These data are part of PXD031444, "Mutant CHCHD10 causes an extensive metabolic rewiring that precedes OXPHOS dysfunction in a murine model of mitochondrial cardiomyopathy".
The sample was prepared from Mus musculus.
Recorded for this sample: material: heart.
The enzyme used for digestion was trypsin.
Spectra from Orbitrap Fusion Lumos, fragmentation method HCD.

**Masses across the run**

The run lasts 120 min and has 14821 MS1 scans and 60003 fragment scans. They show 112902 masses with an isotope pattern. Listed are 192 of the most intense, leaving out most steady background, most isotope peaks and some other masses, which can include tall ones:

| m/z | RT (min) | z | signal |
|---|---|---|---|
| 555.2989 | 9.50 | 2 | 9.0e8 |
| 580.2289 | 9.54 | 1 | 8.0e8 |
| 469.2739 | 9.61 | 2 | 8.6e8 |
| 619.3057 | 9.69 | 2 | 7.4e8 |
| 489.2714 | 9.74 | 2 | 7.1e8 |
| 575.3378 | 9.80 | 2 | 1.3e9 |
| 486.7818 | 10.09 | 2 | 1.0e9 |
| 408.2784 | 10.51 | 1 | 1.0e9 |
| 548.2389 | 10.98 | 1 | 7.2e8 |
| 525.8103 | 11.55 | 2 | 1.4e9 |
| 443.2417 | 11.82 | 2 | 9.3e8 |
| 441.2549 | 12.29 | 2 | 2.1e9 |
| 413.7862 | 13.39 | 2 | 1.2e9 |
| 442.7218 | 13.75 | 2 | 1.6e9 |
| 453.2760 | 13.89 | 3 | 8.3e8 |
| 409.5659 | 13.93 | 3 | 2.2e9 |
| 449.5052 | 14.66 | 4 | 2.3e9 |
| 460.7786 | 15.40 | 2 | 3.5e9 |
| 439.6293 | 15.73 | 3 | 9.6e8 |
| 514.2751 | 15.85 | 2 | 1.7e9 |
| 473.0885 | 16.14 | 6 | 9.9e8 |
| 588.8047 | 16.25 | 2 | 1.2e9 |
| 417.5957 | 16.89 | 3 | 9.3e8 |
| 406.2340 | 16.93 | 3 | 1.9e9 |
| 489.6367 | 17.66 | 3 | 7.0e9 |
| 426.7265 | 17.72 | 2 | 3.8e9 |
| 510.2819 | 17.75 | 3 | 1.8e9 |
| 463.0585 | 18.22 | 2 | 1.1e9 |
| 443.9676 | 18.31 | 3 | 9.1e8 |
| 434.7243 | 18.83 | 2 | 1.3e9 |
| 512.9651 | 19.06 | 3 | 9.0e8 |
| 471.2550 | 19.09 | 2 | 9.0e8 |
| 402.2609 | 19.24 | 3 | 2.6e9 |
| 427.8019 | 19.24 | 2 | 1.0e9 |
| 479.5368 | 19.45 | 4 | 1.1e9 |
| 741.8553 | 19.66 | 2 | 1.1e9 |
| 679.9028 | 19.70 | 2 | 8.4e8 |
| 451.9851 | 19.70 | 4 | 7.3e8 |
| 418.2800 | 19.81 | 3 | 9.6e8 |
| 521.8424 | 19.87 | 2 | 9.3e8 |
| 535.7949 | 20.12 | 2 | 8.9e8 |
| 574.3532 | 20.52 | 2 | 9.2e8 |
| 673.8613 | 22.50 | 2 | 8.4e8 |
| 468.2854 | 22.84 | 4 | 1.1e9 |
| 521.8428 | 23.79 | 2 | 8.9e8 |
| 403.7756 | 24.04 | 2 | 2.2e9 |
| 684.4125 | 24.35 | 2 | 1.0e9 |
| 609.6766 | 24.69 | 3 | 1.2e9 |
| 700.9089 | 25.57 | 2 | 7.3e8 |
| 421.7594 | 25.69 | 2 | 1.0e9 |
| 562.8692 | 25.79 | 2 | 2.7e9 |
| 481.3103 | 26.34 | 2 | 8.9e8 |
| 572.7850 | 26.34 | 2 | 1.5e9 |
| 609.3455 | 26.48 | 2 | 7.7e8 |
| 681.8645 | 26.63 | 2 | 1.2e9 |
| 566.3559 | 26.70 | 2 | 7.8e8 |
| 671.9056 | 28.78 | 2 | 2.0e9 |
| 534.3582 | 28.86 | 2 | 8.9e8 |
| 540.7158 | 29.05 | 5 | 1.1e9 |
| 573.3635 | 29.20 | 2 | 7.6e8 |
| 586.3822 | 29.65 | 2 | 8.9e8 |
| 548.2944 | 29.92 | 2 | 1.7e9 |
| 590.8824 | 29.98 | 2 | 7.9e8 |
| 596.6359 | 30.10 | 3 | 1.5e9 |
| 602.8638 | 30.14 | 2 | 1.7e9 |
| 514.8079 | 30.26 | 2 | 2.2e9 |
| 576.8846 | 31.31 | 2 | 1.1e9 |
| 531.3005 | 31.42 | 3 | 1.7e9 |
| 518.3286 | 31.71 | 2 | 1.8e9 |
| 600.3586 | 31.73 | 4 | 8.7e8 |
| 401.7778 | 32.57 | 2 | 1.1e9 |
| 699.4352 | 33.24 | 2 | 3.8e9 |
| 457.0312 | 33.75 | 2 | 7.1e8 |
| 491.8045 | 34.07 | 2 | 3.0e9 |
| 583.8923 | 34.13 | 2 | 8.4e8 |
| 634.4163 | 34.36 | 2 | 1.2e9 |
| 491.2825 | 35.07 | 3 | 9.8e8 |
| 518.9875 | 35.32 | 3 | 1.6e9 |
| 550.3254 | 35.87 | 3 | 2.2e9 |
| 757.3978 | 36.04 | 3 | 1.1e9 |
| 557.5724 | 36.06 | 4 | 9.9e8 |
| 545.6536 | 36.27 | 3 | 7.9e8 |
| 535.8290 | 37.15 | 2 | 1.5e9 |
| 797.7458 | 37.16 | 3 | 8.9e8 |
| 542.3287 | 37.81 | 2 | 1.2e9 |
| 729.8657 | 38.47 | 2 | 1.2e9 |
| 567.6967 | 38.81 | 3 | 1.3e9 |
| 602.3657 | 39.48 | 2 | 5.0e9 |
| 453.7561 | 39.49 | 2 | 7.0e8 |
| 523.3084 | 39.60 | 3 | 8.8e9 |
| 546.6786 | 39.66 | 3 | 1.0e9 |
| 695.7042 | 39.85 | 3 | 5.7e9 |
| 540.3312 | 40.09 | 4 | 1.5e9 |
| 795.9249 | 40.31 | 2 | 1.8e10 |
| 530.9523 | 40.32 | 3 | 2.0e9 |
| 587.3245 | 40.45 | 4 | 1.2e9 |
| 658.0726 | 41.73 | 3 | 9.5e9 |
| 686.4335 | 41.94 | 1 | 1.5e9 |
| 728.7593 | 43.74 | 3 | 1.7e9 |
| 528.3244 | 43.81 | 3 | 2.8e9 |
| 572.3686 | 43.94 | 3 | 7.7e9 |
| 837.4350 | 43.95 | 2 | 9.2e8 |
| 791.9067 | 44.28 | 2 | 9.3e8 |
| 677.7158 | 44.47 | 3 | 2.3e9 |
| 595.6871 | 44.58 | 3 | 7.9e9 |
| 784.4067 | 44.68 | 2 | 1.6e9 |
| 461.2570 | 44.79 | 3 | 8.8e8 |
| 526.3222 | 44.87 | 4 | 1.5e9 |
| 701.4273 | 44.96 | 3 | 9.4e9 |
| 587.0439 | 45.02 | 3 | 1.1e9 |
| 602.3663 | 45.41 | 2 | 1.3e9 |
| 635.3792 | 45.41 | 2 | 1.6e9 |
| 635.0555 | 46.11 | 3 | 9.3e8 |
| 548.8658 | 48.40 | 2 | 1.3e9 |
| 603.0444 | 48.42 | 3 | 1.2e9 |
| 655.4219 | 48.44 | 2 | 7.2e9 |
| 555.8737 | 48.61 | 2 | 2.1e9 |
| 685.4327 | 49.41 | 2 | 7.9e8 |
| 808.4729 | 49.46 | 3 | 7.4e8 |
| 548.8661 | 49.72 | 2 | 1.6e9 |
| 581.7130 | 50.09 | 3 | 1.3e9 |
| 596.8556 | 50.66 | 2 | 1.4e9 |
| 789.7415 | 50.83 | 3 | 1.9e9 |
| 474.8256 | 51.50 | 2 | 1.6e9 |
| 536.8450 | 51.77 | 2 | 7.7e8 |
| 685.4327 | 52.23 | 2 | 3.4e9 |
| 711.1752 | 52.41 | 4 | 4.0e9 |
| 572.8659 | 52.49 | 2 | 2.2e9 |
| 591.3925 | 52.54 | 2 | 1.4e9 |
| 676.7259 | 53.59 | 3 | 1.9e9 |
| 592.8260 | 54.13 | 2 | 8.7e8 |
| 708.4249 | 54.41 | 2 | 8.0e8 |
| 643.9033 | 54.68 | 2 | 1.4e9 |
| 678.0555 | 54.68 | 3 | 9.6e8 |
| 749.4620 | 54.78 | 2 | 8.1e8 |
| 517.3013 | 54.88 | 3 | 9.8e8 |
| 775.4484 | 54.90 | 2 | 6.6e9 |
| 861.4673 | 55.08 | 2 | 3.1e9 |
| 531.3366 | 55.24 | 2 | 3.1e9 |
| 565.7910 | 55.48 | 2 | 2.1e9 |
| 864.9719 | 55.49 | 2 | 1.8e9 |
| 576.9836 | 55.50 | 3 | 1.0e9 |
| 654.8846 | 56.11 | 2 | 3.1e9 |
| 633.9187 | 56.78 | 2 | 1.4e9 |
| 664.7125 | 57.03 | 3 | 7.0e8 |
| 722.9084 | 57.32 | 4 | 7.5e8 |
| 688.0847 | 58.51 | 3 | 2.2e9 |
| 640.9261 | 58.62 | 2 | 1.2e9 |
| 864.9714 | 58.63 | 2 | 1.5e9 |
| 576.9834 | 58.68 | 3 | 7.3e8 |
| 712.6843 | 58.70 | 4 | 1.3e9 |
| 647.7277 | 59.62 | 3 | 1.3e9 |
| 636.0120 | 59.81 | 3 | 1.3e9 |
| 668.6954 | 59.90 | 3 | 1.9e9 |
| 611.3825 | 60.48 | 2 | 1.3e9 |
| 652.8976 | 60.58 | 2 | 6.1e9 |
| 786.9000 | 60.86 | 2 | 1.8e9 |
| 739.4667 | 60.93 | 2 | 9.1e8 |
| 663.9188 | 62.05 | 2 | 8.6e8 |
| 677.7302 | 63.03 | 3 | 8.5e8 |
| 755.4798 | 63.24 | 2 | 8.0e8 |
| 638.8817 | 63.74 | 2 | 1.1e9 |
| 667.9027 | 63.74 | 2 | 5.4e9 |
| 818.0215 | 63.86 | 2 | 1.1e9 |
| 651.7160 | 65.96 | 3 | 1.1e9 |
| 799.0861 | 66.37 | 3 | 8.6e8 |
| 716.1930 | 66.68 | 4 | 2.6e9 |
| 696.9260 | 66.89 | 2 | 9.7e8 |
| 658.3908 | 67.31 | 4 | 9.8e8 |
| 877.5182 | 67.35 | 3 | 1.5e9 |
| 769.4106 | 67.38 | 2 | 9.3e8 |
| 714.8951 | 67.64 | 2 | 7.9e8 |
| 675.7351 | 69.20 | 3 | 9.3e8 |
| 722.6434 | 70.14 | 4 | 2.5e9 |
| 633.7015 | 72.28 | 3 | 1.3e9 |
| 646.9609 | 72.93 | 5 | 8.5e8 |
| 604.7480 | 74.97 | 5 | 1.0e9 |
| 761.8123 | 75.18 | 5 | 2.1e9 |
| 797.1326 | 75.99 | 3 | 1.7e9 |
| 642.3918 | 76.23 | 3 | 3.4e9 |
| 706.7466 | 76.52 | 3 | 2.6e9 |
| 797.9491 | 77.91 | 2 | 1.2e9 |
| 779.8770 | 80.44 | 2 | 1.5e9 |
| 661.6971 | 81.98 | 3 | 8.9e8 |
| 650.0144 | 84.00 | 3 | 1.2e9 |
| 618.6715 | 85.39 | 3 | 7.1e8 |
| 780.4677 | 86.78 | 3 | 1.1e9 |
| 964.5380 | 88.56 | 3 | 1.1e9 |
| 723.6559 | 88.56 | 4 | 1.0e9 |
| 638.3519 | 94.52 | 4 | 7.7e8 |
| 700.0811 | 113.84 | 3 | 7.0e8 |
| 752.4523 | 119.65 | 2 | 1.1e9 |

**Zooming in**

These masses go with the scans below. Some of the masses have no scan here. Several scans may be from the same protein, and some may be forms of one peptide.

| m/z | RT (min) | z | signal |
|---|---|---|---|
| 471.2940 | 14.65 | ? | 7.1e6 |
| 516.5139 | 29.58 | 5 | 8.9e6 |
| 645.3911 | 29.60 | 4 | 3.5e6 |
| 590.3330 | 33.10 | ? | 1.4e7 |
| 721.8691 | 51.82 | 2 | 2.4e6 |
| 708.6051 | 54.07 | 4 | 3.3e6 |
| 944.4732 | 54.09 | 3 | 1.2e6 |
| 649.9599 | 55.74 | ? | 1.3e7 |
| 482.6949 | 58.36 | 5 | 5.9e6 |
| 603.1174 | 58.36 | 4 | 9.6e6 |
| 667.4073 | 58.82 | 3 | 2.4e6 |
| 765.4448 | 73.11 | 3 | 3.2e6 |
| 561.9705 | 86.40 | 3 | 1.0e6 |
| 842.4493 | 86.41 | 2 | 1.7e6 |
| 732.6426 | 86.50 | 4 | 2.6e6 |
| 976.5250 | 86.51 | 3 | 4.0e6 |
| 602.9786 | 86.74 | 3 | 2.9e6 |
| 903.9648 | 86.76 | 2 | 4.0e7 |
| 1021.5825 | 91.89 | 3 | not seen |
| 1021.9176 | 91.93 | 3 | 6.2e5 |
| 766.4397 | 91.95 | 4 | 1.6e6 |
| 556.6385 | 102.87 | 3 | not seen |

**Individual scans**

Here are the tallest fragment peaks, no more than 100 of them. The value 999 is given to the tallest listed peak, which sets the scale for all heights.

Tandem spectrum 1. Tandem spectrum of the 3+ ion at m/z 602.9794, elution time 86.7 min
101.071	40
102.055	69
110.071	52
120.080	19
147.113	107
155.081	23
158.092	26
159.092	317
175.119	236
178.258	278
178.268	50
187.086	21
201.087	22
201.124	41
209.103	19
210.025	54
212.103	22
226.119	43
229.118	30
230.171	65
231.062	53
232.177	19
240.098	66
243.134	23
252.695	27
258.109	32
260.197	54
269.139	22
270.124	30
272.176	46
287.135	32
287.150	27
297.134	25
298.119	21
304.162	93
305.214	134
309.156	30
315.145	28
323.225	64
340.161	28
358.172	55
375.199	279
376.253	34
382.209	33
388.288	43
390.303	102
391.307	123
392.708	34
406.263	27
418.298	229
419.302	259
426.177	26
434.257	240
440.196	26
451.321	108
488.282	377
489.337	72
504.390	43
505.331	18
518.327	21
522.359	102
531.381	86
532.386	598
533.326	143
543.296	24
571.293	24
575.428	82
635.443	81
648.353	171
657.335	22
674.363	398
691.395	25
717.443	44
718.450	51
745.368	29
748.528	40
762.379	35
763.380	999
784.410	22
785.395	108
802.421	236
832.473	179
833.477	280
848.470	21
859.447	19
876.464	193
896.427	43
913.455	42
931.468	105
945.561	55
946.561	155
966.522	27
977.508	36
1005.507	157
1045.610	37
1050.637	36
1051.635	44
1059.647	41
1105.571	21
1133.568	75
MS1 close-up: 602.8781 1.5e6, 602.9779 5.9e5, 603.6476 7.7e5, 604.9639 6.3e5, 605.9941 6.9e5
Interpretation: (tmtpro)-EVDDLEQWIAER
Conf.: 0.99
Labelled peaks: [(763.380, "b4"), (674.363, "y5"), (488.282, "y4"), (159.092, "W immonium"), (375.199, "y3"), (434.257, "b1"), (802.421, "y6"), (175.119, "y1"), (876.464, "b5"), (648.353, "b3"), (1005.507, "b6"), (533.326, "b2"), (305.214, "cleaved tag"), (785.395, "y6-17"), (931.468, "y7"), (304.162, "y2"), (1133.568, "b7"), (102.055, "E immonium"), (240.098, "internal EQ-18"), (358.172, "y3-17"), (231.062, "internal DD"), (913.455, "y7-18"), (201.124, "internal DL-28"), (101.071, "Q immonium"), (977.508, "a6"), (392.708, "y6-18^2"), (287.135, "y2-17"), (258.109, "internal EQ"), (229.118, "internal DL"), (745.368, "b4-18"), (315.145, "internal QW"), (406.263, "a1"), (287.150, "internal QW-28"), (158.092, "y1-17"), (243.134, "internal LE"), (657.335, "y5-17"), (201.087, "internal AE"), (784.410, "y6-18"), (848.470, "a5"), (1105.571, "a7"), (505.331, "a2")]

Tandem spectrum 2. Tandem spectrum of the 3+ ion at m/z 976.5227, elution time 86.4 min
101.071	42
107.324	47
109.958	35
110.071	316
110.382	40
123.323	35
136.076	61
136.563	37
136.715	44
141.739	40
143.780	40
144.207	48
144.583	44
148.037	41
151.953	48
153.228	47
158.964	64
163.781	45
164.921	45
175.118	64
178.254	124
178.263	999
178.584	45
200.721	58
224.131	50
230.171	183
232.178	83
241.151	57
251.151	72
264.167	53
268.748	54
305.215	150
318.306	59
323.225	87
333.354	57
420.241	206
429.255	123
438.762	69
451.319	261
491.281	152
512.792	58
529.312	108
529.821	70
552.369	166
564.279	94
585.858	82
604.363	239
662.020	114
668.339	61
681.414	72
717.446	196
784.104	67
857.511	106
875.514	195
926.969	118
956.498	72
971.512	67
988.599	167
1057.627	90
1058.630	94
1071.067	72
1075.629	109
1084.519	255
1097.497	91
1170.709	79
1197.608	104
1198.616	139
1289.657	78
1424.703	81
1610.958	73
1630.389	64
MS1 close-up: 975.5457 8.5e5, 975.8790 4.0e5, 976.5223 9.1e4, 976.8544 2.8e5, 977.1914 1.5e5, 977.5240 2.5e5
Interpretation: (tmtpro)-DALLSALSIQNYHLEC(cam)NETK(tmtpro)
Conf.: 0.99
Labelled peaks: [(110.071, "H immonium"), (451.319, "y1"), (1084.519, "y6"), (604.363, "b3"), (420.241, "b1"), (717.446, "b4"), (875.514, "b6"), (988.599, "b7"), (552.369, "y2"), (491.281, "b2"), (305.215, "cleaved tag"), (1198.616, "y7 iso1"), (926.969, "y12^2"), (1075.629, "b8"), (857.511, "b6-18"), (1197.608, "y7"), (1058.630, "b8-18 iso1"), (1057.627, "b8-18"), (1170.709, "b9-18"), (681.414, "y3"), (136.076, "Y immonium"), (101.071, "Q immonium")]

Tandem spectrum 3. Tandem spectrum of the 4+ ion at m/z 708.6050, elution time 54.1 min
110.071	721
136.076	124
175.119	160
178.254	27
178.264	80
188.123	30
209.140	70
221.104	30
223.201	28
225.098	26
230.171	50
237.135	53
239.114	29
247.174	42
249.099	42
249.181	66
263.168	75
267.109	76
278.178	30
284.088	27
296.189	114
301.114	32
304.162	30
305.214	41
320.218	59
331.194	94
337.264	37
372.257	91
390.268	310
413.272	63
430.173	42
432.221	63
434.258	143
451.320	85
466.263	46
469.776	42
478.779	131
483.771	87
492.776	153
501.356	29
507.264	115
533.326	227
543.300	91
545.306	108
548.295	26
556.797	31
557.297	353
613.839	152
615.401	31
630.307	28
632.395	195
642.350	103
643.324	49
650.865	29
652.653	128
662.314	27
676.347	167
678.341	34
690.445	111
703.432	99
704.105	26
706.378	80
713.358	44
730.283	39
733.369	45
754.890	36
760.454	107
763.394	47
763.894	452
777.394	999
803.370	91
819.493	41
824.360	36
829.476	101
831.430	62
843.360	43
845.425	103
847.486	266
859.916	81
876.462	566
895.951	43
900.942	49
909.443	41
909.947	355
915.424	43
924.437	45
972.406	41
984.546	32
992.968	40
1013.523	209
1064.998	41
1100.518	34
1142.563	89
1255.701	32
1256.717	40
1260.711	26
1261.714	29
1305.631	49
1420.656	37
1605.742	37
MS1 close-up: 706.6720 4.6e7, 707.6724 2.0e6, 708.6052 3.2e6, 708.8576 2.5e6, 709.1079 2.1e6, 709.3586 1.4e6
Interpretation: (tmtpro)-EVVAGSHELGQDYEHVTMLQER
Conf.: 0.99
Labelled peaks: [(777.394, "y6"), (110.071, "H immonium"), (876.462, "y7"), (763.894, "b12^2"), (909.947, "b14^2"), (557.297, "b8^2"), (847.486, "b6"), (533.326, "b2"), (1013.523, "y8"), (632.395, "b3"), (676.347, "y5"), (175.119, "y1"), (492.776, "b7^2"), (613.839, "b9^2"), (434.258, "b1"), (652.653, "b15^3"), (136.076, "Y immonium"), (507.264, "y8^2"), (545.306, "y4"), (760.454, "b5"), (642.350, "b10^2"), (845.425, "b13^2"), (829.476, "b6-18"), (703.432, "b4"), (803.370, "y13^2"), (1142.563, "y9"), (483.771, "b7-18^2"), (859.916, "y14^2"), (706.378, "b11^2"), (267.109, "internal HE"), (209.140, "internal HV-28"), (432.221, "y3"), (237.135, "internal HV"), (1305.631, "y10"), (900.942, "b14-18^2"), (924.437, "y15^2"), (915.424, "y15-18^2"), (430.173, "internal YEH"), (249.099, "internal HE-18"), (305.214, "cleaved tag"), (1064.998, "y18^2"), (819.493, "a6"), (992.968, "y16^2"), (1605.742, "y13"), (1420.656, "y11"), (754.890, "b12-18^2"), (1100.518, "y19^2"), (301.114, "internal GQD"), (984.546, "b7"), (304.162, "y2"), (239.114, "internal HE-28"), (662.314, "y16^3"), (225.098, "internal SH"), (704.105, "precursor-18^4"), (548.295, "b8-18^2")]

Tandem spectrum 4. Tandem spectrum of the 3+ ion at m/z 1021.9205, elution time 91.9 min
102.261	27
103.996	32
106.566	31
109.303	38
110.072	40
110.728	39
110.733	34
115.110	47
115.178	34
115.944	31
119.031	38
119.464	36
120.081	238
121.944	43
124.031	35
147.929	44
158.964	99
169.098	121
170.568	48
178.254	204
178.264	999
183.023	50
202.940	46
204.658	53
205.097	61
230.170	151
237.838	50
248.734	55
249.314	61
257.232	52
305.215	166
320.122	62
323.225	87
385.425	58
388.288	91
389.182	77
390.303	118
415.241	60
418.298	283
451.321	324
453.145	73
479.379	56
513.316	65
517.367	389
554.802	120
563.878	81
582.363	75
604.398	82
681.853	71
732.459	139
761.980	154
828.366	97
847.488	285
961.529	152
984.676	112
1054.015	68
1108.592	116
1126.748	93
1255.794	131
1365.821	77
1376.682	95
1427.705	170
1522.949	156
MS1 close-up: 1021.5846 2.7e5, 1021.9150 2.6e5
Interpretation: (tmtpro)-LVSQDNFGFDLPAVEAATK(tmtpro)K(tmtpro) isolated at M+1
Conf.: 0.99
Labelled peaks: [(517.367, "b2"), (451.321, "y1"), (847.488, "b5"), (418.298, "b1"), (120.081, "F immonium"), (1427.705, "b10"), (305.215, "cleaved tag"), (1522.949, "y9"), (761.980, "y9^2"), (961.529, "b6"), (732.459, "b4"), (1255.794, "y6"), (169.098, "internal PA"), (390.303, "a1"), (1108.592, "b7"), (984.676, "y3"), (1126.748, "y5"), (604.398, "b3"), (563.878, "y5^2"), (320.122, "internal GFD"), (205.097, "internal FG")]

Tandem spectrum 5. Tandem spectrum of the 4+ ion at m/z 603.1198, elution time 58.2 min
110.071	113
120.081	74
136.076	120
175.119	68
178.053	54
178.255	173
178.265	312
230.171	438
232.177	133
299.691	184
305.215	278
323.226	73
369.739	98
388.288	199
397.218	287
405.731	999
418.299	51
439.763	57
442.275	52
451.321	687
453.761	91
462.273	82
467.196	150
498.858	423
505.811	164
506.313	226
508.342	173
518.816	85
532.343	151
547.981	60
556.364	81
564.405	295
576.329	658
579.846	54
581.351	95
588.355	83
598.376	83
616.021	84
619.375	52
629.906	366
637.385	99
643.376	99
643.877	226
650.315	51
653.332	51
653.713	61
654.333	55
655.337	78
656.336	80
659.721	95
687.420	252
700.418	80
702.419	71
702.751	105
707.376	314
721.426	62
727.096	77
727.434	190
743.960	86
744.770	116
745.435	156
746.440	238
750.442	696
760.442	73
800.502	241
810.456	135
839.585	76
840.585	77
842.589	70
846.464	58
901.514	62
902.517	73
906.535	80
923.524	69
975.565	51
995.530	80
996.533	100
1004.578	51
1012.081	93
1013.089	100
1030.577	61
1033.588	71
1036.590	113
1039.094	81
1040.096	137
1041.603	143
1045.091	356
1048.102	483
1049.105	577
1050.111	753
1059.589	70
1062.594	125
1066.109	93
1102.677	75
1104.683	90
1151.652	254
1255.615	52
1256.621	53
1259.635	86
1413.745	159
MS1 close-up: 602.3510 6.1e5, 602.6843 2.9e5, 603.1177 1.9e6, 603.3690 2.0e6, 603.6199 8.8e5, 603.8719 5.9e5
Interpretation: (tmtpro)-HRPDLIDFDK(tmtpro)LK(tmtpro)
Conf.: 0.99
Labelled peaks: [(405.731, "b4^2"), (451.321, "y1"), (576.329, "b7^2"), (498.858, "y3^2"), (629.906, "y5^2"), (707.376, "b9^2"), (564.405, "y2"), (397.218, "b4-17^2"), (305.215, "cleaved tag"), (1151.652, "b7"), (687.420, "y6^2"), (800.502, "y8^2"), (299.691, "b2^2"), (1413.745, "b9"), (810.456, "b4"), (110.071, "H immonium"), (581.351, "b2-17"), (453.761, "b5-17^2"), (743.960, "y7^2"), (518.816, "b6^2"), (616.021, "b10^3"), (598.376, "b2"), (462.273, "b5^2"), (906.535, "y10^2"), (120.081, "F immonium"), (653.713, "b11^3"), (442.275, "b1")]

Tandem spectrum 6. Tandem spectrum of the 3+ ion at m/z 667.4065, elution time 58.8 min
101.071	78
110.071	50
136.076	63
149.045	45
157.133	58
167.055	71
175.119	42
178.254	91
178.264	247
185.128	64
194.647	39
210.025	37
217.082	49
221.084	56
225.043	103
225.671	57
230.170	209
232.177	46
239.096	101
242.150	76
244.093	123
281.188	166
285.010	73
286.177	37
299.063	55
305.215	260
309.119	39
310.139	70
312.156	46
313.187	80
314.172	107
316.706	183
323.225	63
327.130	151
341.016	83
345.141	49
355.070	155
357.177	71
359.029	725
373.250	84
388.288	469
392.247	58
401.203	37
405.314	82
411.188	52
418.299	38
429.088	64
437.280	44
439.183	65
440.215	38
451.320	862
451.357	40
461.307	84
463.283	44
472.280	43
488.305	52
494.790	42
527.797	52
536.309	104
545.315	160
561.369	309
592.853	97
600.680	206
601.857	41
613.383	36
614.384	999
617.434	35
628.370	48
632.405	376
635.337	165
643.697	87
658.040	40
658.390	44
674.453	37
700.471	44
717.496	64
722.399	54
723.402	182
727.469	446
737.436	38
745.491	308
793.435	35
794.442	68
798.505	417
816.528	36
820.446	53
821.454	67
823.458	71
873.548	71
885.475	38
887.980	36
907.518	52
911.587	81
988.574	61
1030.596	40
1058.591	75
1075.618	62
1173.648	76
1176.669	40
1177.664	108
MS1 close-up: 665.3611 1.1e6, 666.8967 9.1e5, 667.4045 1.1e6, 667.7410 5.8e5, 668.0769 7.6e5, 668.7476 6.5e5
Interpretation: K(tmtpro)QALQDTLALYK(tmtpro)
Conf.: 0.95
Labelled peaks: [(614.384, "y2"), (451.320, "y1"), (727.469, "y3"), (798.505, "y4"), (632.405, "b3"), (561.369, "b2"), (745.491, "b4"), (305.215, "cleaved tag"), (316.706, "b3^2"), (281.188, "b2^2"), (545.315, "b7^2"), (327.130, "internal QDT-18"), (244.093, "internal QD"), (536.309, "b7-18^2"), (592.853, "b8-18^2"), (373.250, "b4^2"), (405.314, "a1"), (911.587, "y5"), (313.187, "internal QAL"), (101.071, "Q immonium"), (242.150, "internal LQ"), (873.548, "b5"), (357.177, "internal LQD"), (185.128, "internal AL"), (717.496, "a4"), (136.076, "Y immonium"), (988.574, "b6"), (157.133, "internal AL-28"), (345.141, "internal QDT"), (217.082, "internal DT"), (628.370, "y8^2"), (437.280, "b5^2"), (494.790, "b6^2"), (601.857, "b8^2"), (286.177, "internal TLA"), (401.203, "internal DTLA")]

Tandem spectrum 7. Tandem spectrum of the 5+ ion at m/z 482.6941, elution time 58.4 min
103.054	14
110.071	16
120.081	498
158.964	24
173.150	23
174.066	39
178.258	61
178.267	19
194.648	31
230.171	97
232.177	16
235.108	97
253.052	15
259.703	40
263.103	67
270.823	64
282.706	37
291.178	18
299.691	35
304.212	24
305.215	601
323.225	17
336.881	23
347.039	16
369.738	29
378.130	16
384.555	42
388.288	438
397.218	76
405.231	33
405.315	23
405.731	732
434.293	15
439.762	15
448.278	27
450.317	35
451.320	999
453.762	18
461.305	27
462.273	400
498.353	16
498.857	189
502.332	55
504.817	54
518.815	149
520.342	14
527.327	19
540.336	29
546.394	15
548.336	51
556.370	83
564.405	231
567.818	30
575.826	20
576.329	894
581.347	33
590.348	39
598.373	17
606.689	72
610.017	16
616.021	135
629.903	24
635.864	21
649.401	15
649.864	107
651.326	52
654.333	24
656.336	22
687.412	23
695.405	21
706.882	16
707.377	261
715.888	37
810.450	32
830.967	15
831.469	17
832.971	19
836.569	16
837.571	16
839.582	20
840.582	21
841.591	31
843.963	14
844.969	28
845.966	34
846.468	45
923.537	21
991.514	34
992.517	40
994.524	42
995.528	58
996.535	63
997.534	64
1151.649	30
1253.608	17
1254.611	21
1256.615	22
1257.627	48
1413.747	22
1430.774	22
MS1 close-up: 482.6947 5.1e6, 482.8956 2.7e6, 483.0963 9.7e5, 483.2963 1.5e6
The same neutral mass as scan 5, in a different charge state and at about the same time. Shared peaks include scan 5's b9, b9^2, b10^3, y1, y2, y3^2, y5^2 and y6^2.
Interpretation: (tmtpro)-HRPDLIDFDK(tmtpro)LK(tmtpro)
Conf.: 0.99
Labelled peaks: [(451.320, "y1"), (576.329, "b7^2"), (405.731, "b4^2"), (305.215, "cleaved tag"), (120.081, "F immonium"), (462.273, "b5^2"), (707.377, "b9^2"), (564.405, "y2"), (498.857, "y3^2"), (518.815, "b6^2"), (616.021, "b10^3"), (649.864, "b8^2"), (235.108, "internal DF-28"), (556.370, "y4^2"), (397.218, "b4-17^2"), (263.103, "internal DF"), (270.823, "b4^3"), (548.336, "internal DK(tmtpro)"), (384.555, "b7^3"), (282.706, "y2^2"), (299.691, "b2^2"), (581.347, "b2-17"), (810.450, "b4"), (567.818, "b7-17^2"), (1151.649, "b7"), (629.903, "y5^2"), (687.412, "y6^2"), (1413.747, "b9"), (923.537, "b5"), (695.405, "internal FDK(tmtpro)"), (291.178, "b2-17^2"), (453.762, "b5-17^2"), (598.373, "b2"), (110.071, "H immonium"), (378.130, "internal DFD"), (546.394, "y2-18"), (434.293, "y1-17"), (520.342, "internal DK(tmtpro)-28")]

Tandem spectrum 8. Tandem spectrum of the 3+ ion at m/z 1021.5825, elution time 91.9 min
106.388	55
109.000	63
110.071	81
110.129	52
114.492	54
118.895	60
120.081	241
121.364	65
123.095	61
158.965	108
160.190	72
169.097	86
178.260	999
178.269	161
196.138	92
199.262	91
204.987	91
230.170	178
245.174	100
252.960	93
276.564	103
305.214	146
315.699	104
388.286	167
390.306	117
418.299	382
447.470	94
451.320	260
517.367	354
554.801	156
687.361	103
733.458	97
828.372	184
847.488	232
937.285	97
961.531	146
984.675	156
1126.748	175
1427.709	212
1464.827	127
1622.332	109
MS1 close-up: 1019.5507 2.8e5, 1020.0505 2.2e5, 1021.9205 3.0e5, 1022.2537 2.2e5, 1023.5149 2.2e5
Interpretation: (tmtpro)-LVSQDNFGFDLPAVEAATK(tmtpro)K(tmtpro)
Conf.: 0.90
Labelled peaks: [(418.299, "b1"), (517.367, "b2"), (451.320, "y1"), (120.081, "F immonium"), (847.488, "b5"), (1427.709, "b10"), (1126.748, "y5"), (984.675, "y3"), (961.531, "b6"), (305.214, "cleaved tag"), (390.306, "a1")]

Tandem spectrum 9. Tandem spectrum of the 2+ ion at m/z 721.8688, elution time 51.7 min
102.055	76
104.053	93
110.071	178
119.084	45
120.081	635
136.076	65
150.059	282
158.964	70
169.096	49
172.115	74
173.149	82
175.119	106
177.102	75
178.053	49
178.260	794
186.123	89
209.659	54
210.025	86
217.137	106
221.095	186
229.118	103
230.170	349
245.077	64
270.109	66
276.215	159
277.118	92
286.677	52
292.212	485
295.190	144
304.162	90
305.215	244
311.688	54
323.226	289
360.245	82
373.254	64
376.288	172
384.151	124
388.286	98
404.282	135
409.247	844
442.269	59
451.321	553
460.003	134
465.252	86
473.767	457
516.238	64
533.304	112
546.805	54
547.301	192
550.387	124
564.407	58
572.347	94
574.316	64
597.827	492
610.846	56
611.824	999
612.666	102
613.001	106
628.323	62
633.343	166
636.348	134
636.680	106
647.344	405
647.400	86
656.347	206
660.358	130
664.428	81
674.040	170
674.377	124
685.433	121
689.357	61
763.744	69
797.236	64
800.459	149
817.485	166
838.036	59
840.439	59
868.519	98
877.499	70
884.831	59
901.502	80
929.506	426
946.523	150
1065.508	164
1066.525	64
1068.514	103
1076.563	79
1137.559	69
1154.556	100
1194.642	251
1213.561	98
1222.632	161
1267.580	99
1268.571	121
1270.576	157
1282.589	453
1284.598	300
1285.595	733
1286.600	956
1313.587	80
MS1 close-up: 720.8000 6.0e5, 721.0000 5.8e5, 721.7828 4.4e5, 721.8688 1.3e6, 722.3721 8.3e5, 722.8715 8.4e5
Interpretation: (tmtpro)-QRIDEFEAM
Conf.: 0.45
Labelled peaks: [(611.824, "b7^2"), (409.247, "b4^2"), (120.081, "F immonium"), (473.767, "b5^2"), (929.506, "b5-17"), (647.344, "b8^2"), (150.059, "y1"), (1194.642, "a7"), (305.215, "cleaved tag"), (547.301, "b6^2"), (221.095, "y2"), (817.485, "b4"), (1222.632, "b7"), (946.523, "b5"), (800.459, "b4-17"), (685.433, "b3-17"), (572.347, "b2-17"), (104.053, "M immonium"), (465.252, "b5-17^2"), (1076.563, "b6-17"), (102.055, "E immonium")]

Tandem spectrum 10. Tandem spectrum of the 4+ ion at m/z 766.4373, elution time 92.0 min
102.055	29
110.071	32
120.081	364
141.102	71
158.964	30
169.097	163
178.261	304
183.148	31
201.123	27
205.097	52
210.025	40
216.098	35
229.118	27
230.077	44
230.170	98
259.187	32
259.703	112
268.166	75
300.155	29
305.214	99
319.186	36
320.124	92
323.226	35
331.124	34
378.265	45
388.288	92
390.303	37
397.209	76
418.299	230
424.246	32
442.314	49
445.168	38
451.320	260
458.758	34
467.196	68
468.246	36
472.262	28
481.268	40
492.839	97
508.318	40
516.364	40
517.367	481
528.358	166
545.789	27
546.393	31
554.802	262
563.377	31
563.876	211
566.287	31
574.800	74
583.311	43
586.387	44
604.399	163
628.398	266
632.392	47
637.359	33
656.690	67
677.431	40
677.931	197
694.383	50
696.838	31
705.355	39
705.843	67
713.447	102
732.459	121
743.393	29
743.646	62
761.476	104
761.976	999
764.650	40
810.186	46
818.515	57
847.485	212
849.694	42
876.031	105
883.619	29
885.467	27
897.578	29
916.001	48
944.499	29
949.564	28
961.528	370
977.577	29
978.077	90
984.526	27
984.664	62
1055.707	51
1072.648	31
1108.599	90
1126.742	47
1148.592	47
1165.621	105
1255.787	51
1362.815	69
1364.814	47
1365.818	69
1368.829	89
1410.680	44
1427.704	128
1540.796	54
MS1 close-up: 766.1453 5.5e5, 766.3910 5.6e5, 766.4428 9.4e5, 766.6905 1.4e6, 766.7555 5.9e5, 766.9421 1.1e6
Same neutral mass as scan 8, in a different charge state and at about the same time. Recurring here: that scan's b1, b2, b5, b6, b10, y1, y3 and y5.
Interpretation: (tmtpro)-LVSQDNFGFDLPAVEAATK(tmtpro)K(tmtpro)
Conf.: 0.99
Labelled peaks: [(761.976, "y9^2"), (517.367, "b2"), (961.528, "b6"), (120.081, "F immonium"), (628.398, "y6^2"), (451.320, "y1"), (418.299, "b1"), (847.485, "b5"), (563.876, "y5^2"), (677.931, "y7^2"), (528.358, "y4^2"), (604.399, "b3"), (169.097, "internal PA"), (1427.704, "b10"), (732.459, "b4"), (876.031, "y11^2"), (1165.621, "b8"), (713.447, "y8^2"), (305.214, "cleaved tag"), (492.839, "y3^2"), (320.124, "internal GFD"), (978.077, "y13^2"), (1108.599, "b7"), (397.209, "internal DLPA"), (268.166, "internal PAV"), (141.102, "internal PA-28"), (467.196, "internal FGFD"), (984.664, "y3"), (818.515, "y10^2"), (1540.796, "b11"), (205.097, "internal FG"), (1055.707, "y4"), (1255.787, "y6"), (442.314, "y2^2"), (1126.742, "y5"), (1148.592, "b8-17"), (230.077, "internal DN"), (586.387, "b3-18"), (1410.680, "b10-17"), (508.318, "y9^3"), (445.168, "internal SQDN"), (390.303, "a1"), (468.246, "internal PAVEA"), (216.098, "internal SQ"), (331.124, "internal SQD"), (102.055, "E immonium"), (883.619, "y2"), (300.155, "internal AVE"), (944.499, "b6-17"), (949.564, "y12^2"), (201.123, "internal DL-28"), (229.118, "internal DL")]

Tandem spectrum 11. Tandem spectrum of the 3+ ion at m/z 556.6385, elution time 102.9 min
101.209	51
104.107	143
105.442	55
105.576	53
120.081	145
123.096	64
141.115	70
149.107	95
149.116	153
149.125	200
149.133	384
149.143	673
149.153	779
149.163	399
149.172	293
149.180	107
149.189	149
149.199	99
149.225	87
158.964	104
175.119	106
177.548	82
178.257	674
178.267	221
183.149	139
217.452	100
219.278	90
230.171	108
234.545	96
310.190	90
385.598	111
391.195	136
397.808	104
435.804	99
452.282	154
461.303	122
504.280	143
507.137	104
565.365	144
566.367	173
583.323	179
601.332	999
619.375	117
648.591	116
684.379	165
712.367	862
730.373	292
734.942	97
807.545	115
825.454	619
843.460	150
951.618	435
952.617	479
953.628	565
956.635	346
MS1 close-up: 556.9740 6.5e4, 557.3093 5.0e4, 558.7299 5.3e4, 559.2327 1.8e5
Interpretation: (tmtpro)-FMELLEPLSER
Conf.: 0.99
Labelled peaks: [(601.332, "y5"), (712.367, "b3"), (825.454, "b4"), (730.373, "y6"), (583.323, "b2"), (684.379, "a3"), (452.282, "b1"), (843.460, "y7"), (120.081, "F immonium"), (504.280, "y4"), (391.195, "y3"), (175.119, "y1")]

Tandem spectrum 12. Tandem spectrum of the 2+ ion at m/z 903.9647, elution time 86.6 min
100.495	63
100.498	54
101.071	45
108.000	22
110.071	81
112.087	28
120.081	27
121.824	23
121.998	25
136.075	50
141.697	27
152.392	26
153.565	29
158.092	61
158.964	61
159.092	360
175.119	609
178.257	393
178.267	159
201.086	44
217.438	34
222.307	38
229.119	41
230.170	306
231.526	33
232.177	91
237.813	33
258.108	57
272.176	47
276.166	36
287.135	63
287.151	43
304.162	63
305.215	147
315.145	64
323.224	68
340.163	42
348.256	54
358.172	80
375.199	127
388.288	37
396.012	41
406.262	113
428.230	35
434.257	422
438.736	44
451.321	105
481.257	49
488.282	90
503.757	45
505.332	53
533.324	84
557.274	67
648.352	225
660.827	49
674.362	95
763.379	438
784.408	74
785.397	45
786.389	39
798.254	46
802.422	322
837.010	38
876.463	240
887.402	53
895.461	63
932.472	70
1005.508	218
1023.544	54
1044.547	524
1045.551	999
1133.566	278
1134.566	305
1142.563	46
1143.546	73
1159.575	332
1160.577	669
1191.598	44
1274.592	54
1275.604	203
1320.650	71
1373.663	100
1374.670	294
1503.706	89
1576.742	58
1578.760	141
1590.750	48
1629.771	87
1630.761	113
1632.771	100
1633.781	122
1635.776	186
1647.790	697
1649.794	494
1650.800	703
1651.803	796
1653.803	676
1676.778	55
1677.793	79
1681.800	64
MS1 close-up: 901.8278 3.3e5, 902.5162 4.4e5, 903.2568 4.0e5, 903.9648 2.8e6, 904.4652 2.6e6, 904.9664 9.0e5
Same neutral mass as scan 1, at another charge and at about the same time. Shared peaks include scan 1's b6, b7, y1, y2, y3, y4, y5 and y6.
Interpretation: (tmtpro)-EVDDLEQWIAER
Conf.: 0.99
Labelled peaks: [(175.119, "y1"), (1044.547, "y8"), (763.379, "b4"), (434.257, "b1"), (159.092, "W immonium"), (1159.575, "y9"), (802.422, "y6"), (1134.566, "b7 iso1"), (1133.566, "b7"), (876.463, "b5"), (648.352, "b3"), (1005.508, "b6"), (305.215, "cleaved tag"), (375.199, "y3"), (406.262, "a1"), (1373.663, "y11"), (674.362, "y5"), (488.282, "y4"), (533.324, "b2"), (358.172, "y3-17"), (784.408, "y6-18"), (557.274, "internal LEQW"), (304.162, "y2"), (287.135, "y2-17"), (158.092, "y1-17"), (1274.592, "y10"), (505.332, "a2"), (101.071, "Q immonium"), (785.397, "y6-17"), (428.230, "internal QWI"), (112.087, "R-17 immonium")]

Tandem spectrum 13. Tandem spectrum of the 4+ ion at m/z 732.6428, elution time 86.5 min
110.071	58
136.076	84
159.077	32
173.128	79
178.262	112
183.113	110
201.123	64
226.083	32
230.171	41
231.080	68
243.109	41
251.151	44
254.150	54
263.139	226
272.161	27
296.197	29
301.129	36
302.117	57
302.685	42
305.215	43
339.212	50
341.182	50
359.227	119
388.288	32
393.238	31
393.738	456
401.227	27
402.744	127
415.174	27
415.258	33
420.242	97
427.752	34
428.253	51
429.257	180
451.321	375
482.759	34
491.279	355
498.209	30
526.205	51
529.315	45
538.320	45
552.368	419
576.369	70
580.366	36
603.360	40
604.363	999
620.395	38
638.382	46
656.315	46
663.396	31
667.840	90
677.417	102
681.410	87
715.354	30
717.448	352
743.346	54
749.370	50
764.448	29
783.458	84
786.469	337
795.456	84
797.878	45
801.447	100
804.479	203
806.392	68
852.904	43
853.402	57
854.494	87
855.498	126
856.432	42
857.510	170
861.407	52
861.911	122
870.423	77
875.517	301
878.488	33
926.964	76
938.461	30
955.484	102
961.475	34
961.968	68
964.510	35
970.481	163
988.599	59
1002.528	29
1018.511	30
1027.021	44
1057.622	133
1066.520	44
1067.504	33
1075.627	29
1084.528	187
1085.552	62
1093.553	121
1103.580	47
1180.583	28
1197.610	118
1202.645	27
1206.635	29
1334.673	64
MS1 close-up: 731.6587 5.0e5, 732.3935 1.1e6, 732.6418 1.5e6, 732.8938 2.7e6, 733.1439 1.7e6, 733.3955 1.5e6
The same neutral mass as scan 2, in a different charge state and at about the same time. Shared peaks include that scan's b7, b8, y1, y2, y3, y6, y7 and y12^2.
Interpretation: (tmtpro)-DALLSALSIQNYHLEC(cam)NETK(tmtpro)
Conf.: 0.99
Labelled peaks: [(604.363, "b3"), (552.368, "y2"), (451.321, "y1"), (491.279, "b2"), (717.448, "b4"), (786.469, "b5-18"), (875.517, "b6"), (804.479, "b5"), (1084.528, "y6"), (857.510, "b6-18"), (970.481, "y13^2"), (1057.622, "b8-18"), (861.911, "y11-17^2"), (1197.610, "y7"), (183.113, "internal LS-18"), (955.484, "y5"), (420.242, "b1"), (667.840, "y8^2"), (681.410, "y3"), (136.076, "Y immonium"), (795.456, "y4"), (173.128, "internal LS-28"), (870.423, "y11^2"), (926.964, "y12^2"), (576.369, "a3"), (961.968, "y13-17^2"), (806.392, "y10^2"), (201.123, "internal LS"), (1334.673, "y8"), (988.599, "b7"), (110.071, "H immonium"), (254.150, "internal LSA-18"), (749.370, "y9^2"), (797.878, "y10-17^2"), (251.151, "internal HL"), (1027.021, "y14^2"), (1066.520, "y6-18"), (305.215, "cleaved tag"), (243.109, "internal QN"), (301.129, "internal YH"), (961.475, "y13-18^2"), (1067.504, "y6-17"), (159.077, "internal SA"), (663.396, "y3-18"), (938.461, "y5-17"), (1018.511, "y14-17^2"), (1075.627, "b8"), (1180.583, "y7-17"), (272.161, "internal LSA"), (415.174, "internal NYH")]

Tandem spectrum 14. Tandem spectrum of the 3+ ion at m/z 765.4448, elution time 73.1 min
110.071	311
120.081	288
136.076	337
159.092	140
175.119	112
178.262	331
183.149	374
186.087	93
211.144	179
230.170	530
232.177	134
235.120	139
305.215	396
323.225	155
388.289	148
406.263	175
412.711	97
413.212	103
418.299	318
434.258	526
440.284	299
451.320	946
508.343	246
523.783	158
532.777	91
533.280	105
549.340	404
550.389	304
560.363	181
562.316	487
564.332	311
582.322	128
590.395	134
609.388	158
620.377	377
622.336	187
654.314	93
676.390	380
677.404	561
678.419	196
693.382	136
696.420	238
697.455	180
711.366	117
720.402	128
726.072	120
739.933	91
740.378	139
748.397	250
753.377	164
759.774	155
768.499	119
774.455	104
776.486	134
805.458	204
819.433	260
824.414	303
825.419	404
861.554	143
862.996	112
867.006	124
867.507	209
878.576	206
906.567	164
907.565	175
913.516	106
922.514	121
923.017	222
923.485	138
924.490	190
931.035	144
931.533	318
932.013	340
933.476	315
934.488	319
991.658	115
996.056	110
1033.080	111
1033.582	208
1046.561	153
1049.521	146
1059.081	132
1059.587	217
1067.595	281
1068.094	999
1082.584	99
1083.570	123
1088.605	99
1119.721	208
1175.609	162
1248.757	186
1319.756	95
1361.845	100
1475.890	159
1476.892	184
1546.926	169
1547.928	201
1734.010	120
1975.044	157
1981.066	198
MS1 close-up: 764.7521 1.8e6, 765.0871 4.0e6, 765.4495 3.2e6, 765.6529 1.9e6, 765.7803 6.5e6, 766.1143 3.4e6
Interpretation: (tmtpro)-EQWANLEQLSAIRK(tmtpro)
Conf.: 0.99
Labelled peaks: [(451.320, "y1"), (434.258, "b1"), (562.316, "b2"), (305.215, "cleaved tag"), (931.533, "y13^2 iso1"), (933.476, "b5"), (819.433, "b4"), (748.397, "b3"), (867.507, "y12^2 iso1"), (1119.721, "y7"), (878.576, "y5"), (1547.928, "y11 iso1"), (1248.757, "y8"), (1476.892, "y10 iso1"), (560.363, "y7^2"), (406.263, "a1"), (1546.926, "y11"), (1175.609, "b7"), (1475.890, "y10"), (759.774, "precursor-17^3"), (1046.561, "b6"), (931.035, "y13^2"), (861.554, "y5-17"), (159.092, "W immonium"), (590.395, "y2-17"), (720.402, "a3"), (867.006, "y12^2"), (991.658, "y6"), (1361.845, "y9")]
Likely interfering peptide: (tmtpro)-TTDMAVTGFASPLSTGK(tmtpro) (3+, m/z 764.75): y2 508.343, y3 609.388, b3 622.336, y4 696.420, b4 753.377, b5 824.414, b6 923.485

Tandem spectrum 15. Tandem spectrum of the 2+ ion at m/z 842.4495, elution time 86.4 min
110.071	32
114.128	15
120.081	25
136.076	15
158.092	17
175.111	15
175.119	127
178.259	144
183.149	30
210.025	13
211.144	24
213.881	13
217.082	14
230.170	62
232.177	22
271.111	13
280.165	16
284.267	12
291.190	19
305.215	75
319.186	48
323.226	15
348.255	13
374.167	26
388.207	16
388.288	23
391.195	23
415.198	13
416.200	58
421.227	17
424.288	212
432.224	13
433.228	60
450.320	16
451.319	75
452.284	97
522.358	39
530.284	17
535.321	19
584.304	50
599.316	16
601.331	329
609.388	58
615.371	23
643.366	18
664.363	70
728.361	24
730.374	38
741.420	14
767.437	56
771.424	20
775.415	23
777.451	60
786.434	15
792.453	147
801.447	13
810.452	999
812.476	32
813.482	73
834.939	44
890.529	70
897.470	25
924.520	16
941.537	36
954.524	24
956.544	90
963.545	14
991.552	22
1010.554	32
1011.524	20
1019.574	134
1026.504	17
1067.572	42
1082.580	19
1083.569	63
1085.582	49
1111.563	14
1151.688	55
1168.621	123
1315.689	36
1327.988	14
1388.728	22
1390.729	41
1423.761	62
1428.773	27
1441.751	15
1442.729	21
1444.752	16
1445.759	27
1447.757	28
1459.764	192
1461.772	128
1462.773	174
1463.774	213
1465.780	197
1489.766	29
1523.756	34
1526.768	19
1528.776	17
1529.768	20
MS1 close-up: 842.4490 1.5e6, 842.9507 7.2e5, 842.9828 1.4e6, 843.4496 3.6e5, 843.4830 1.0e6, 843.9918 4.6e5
Relative to scan 11, this peptide measures about 15.99 Da heavier. The peaks in common include scan 11's b1, y1, y3, y5 and y6. Moved by the same mass: scan 11's b2 to 599.316, b3 to 728.361.
Interpretation: (tmtpro)-FM(ox)ELLEPLSER
Conf.: 0.99
Labelled peaks: [(810.452, "precursor-64^2"), (601.331, "y5"), (424.288, "a1"), (1019.574, "b6-64"), (175.119, "y1"), (1168.621, "y10-64"), (452.284, "b1"), (956.544, "y8"), (305.215, "cleaved tag"), (890.529, "b5-64"), (664.363, "b3-64"), (1083.569, "b6"), (777.451, "b4-64"), (584.304, "y5-17"), (1085.582, "y9"), (1067.572, "y9-18"), (730.374, "y6"), (374.167, "y3-17"), (120.081, "F immonium"), (954.524, "b5"), (728.361, "b3"), (391.195, "y3"), (535.321, "b2-64"), (158.092, "y1-17"), (599.316, "b2")]

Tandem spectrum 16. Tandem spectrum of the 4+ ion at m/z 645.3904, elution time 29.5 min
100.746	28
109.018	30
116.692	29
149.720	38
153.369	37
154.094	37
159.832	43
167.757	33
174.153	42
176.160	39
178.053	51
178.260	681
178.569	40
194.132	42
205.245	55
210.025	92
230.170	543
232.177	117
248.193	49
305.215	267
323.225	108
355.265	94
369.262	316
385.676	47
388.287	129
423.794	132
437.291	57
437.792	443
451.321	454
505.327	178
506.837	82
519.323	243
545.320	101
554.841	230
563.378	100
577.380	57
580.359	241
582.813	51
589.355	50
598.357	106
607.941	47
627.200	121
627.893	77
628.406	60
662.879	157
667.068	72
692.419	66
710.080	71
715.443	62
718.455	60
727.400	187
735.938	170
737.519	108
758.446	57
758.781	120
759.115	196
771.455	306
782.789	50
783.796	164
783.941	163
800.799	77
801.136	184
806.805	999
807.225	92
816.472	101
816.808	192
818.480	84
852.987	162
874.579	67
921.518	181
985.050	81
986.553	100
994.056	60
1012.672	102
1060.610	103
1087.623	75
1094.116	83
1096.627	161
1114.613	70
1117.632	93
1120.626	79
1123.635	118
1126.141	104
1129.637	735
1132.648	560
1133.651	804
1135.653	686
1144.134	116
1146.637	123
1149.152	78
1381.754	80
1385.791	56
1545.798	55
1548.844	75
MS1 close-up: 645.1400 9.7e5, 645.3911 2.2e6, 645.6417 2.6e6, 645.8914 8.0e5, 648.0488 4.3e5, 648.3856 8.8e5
Interpretation: (tmtpro)-K(tmtpro)HYASEEIK(tmtpro)EK(tmtpro)
Conf.: 0.99
Labelled peaks: [(451.321, "y1"), (437.792, "b2^2"), (369.262, "b1^2"), (771.455, "y8^2"), (305.215, "cleaved tag"), (519.323, "b3^2"), (580.359, "y2"), (554.841, "b4^2"), (727.400, "b7^2"), (921.518, "y10^2"), (735.938, "y7^2"), (783.941, "b8^2"), (852.987, "y9^2"), (662.879, "b6^2"), (737.519, "b1"), (598.357, "b5^2"), (1012.672, "y3"), (563.378, "y4^2"), (506.837, "y3^2"), (627.893, "y5^2"), (667.068, "b9^3"), (710.080, "b10^3"), (874.579, "b2"), (692.419, "y6^2"), (589.355, "b5-18^2")]

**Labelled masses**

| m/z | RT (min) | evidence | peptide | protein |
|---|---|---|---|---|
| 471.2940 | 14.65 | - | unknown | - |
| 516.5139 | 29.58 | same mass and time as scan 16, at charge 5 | (tmtpro)-K(tmtpro)HYASEEIK(tmtpro)EK(tmtpro) | Sptbn1 |
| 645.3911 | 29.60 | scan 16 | (tmtpro)-K(tmtpro)HYASEEIK(tmtpro)EK(tmtpro) | Sptbn1 |
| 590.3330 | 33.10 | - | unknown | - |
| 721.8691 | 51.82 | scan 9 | (tmtpro)-QRIDEFEAM (only a guess) | Rdx (or a close relative), if the peptide is right |
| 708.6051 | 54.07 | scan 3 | (tmtpro)-EVVAGSHELGQDYEHVTMLQER | Sptbn1 |
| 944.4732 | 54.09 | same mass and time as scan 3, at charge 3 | (tmtpro)-EVVAGSHELGQDYEHVTMLQER | Sptbn1 |
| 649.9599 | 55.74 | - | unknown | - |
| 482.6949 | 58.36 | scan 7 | (tmtpro)-HRPDLIDFDK(tmtpro)LK(tmtpro) | Sptbn1 (or a close relative) |
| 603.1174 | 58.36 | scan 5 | (tmtpro)-HRPDLIDFDK(tmtpro)LK(tmtpro) | Sptbn1 (or a close relative) |
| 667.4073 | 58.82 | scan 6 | K(tmtpro)QALQDTLALYK(tmtpro) | Sptbn1 |
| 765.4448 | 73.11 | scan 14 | (tmtpro)-EQWANLEQLSAIRK(tmtpro) | Sptbn1 |
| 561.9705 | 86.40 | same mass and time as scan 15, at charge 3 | (tmtpro)-FM(ox)ELLEPLSER | Sptbn1 |
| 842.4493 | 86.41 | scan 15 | (tmtpro)-FM(ox)ELLEPLSER | Sptbn1 |
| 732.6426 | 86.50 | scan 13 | (tmtpro)-DALLSALSIQNYHLEC(cam)NETK(tmtpro) | Sptbn1 |
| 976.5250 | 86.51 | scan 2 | (tmtpro)-DALLSALSIQNYHLEC(cam)NETK(tmtpro) | Sptbn1 |
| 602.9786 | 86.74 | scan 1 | (tmtpro)-EVDDLEQWIAER | Sptbn1 |
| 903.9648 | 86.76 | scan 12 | (tmtpro)-EVDDLEQWIAER | Sptbn1 |
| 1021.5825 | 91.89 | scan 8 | (tmtpro)-LVSQDNFGFDLPAVEAATK(tmtpro)K(tmtpro) | Sptbn1 |
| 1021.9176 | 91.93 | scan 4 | (tmtpro)-LVSQDNFGFDLPAVEAATK(tmtpro)K(tmtpro) isolated at M+1 | Sptbn1 |
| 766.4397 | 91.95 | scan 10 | (tmtpro)-LVSQDNFGFDLPAVEAATK(tmtpro)K(tmtpro) | Sptbn1 |
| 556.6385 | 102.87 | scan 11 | (tmtpro)-FMELLEPLSER | Sptbn1 |

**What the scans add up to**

- Scans 1, 2, 3, 4, 5, 6, 7, 8, 10, 11, 12, 13, 14, 15 and 16: 9 peptides of Spectrin beta chain, non-erythrocytic 1 (Sptbn1, Q62261). These scans cover residues 215-226, 444-463, 724-737, 842-853, 949-968, 1467-1477, 1706-1739 and 1981-1991 of its 2363 residues. 1 of the peptides could also come from a close relative.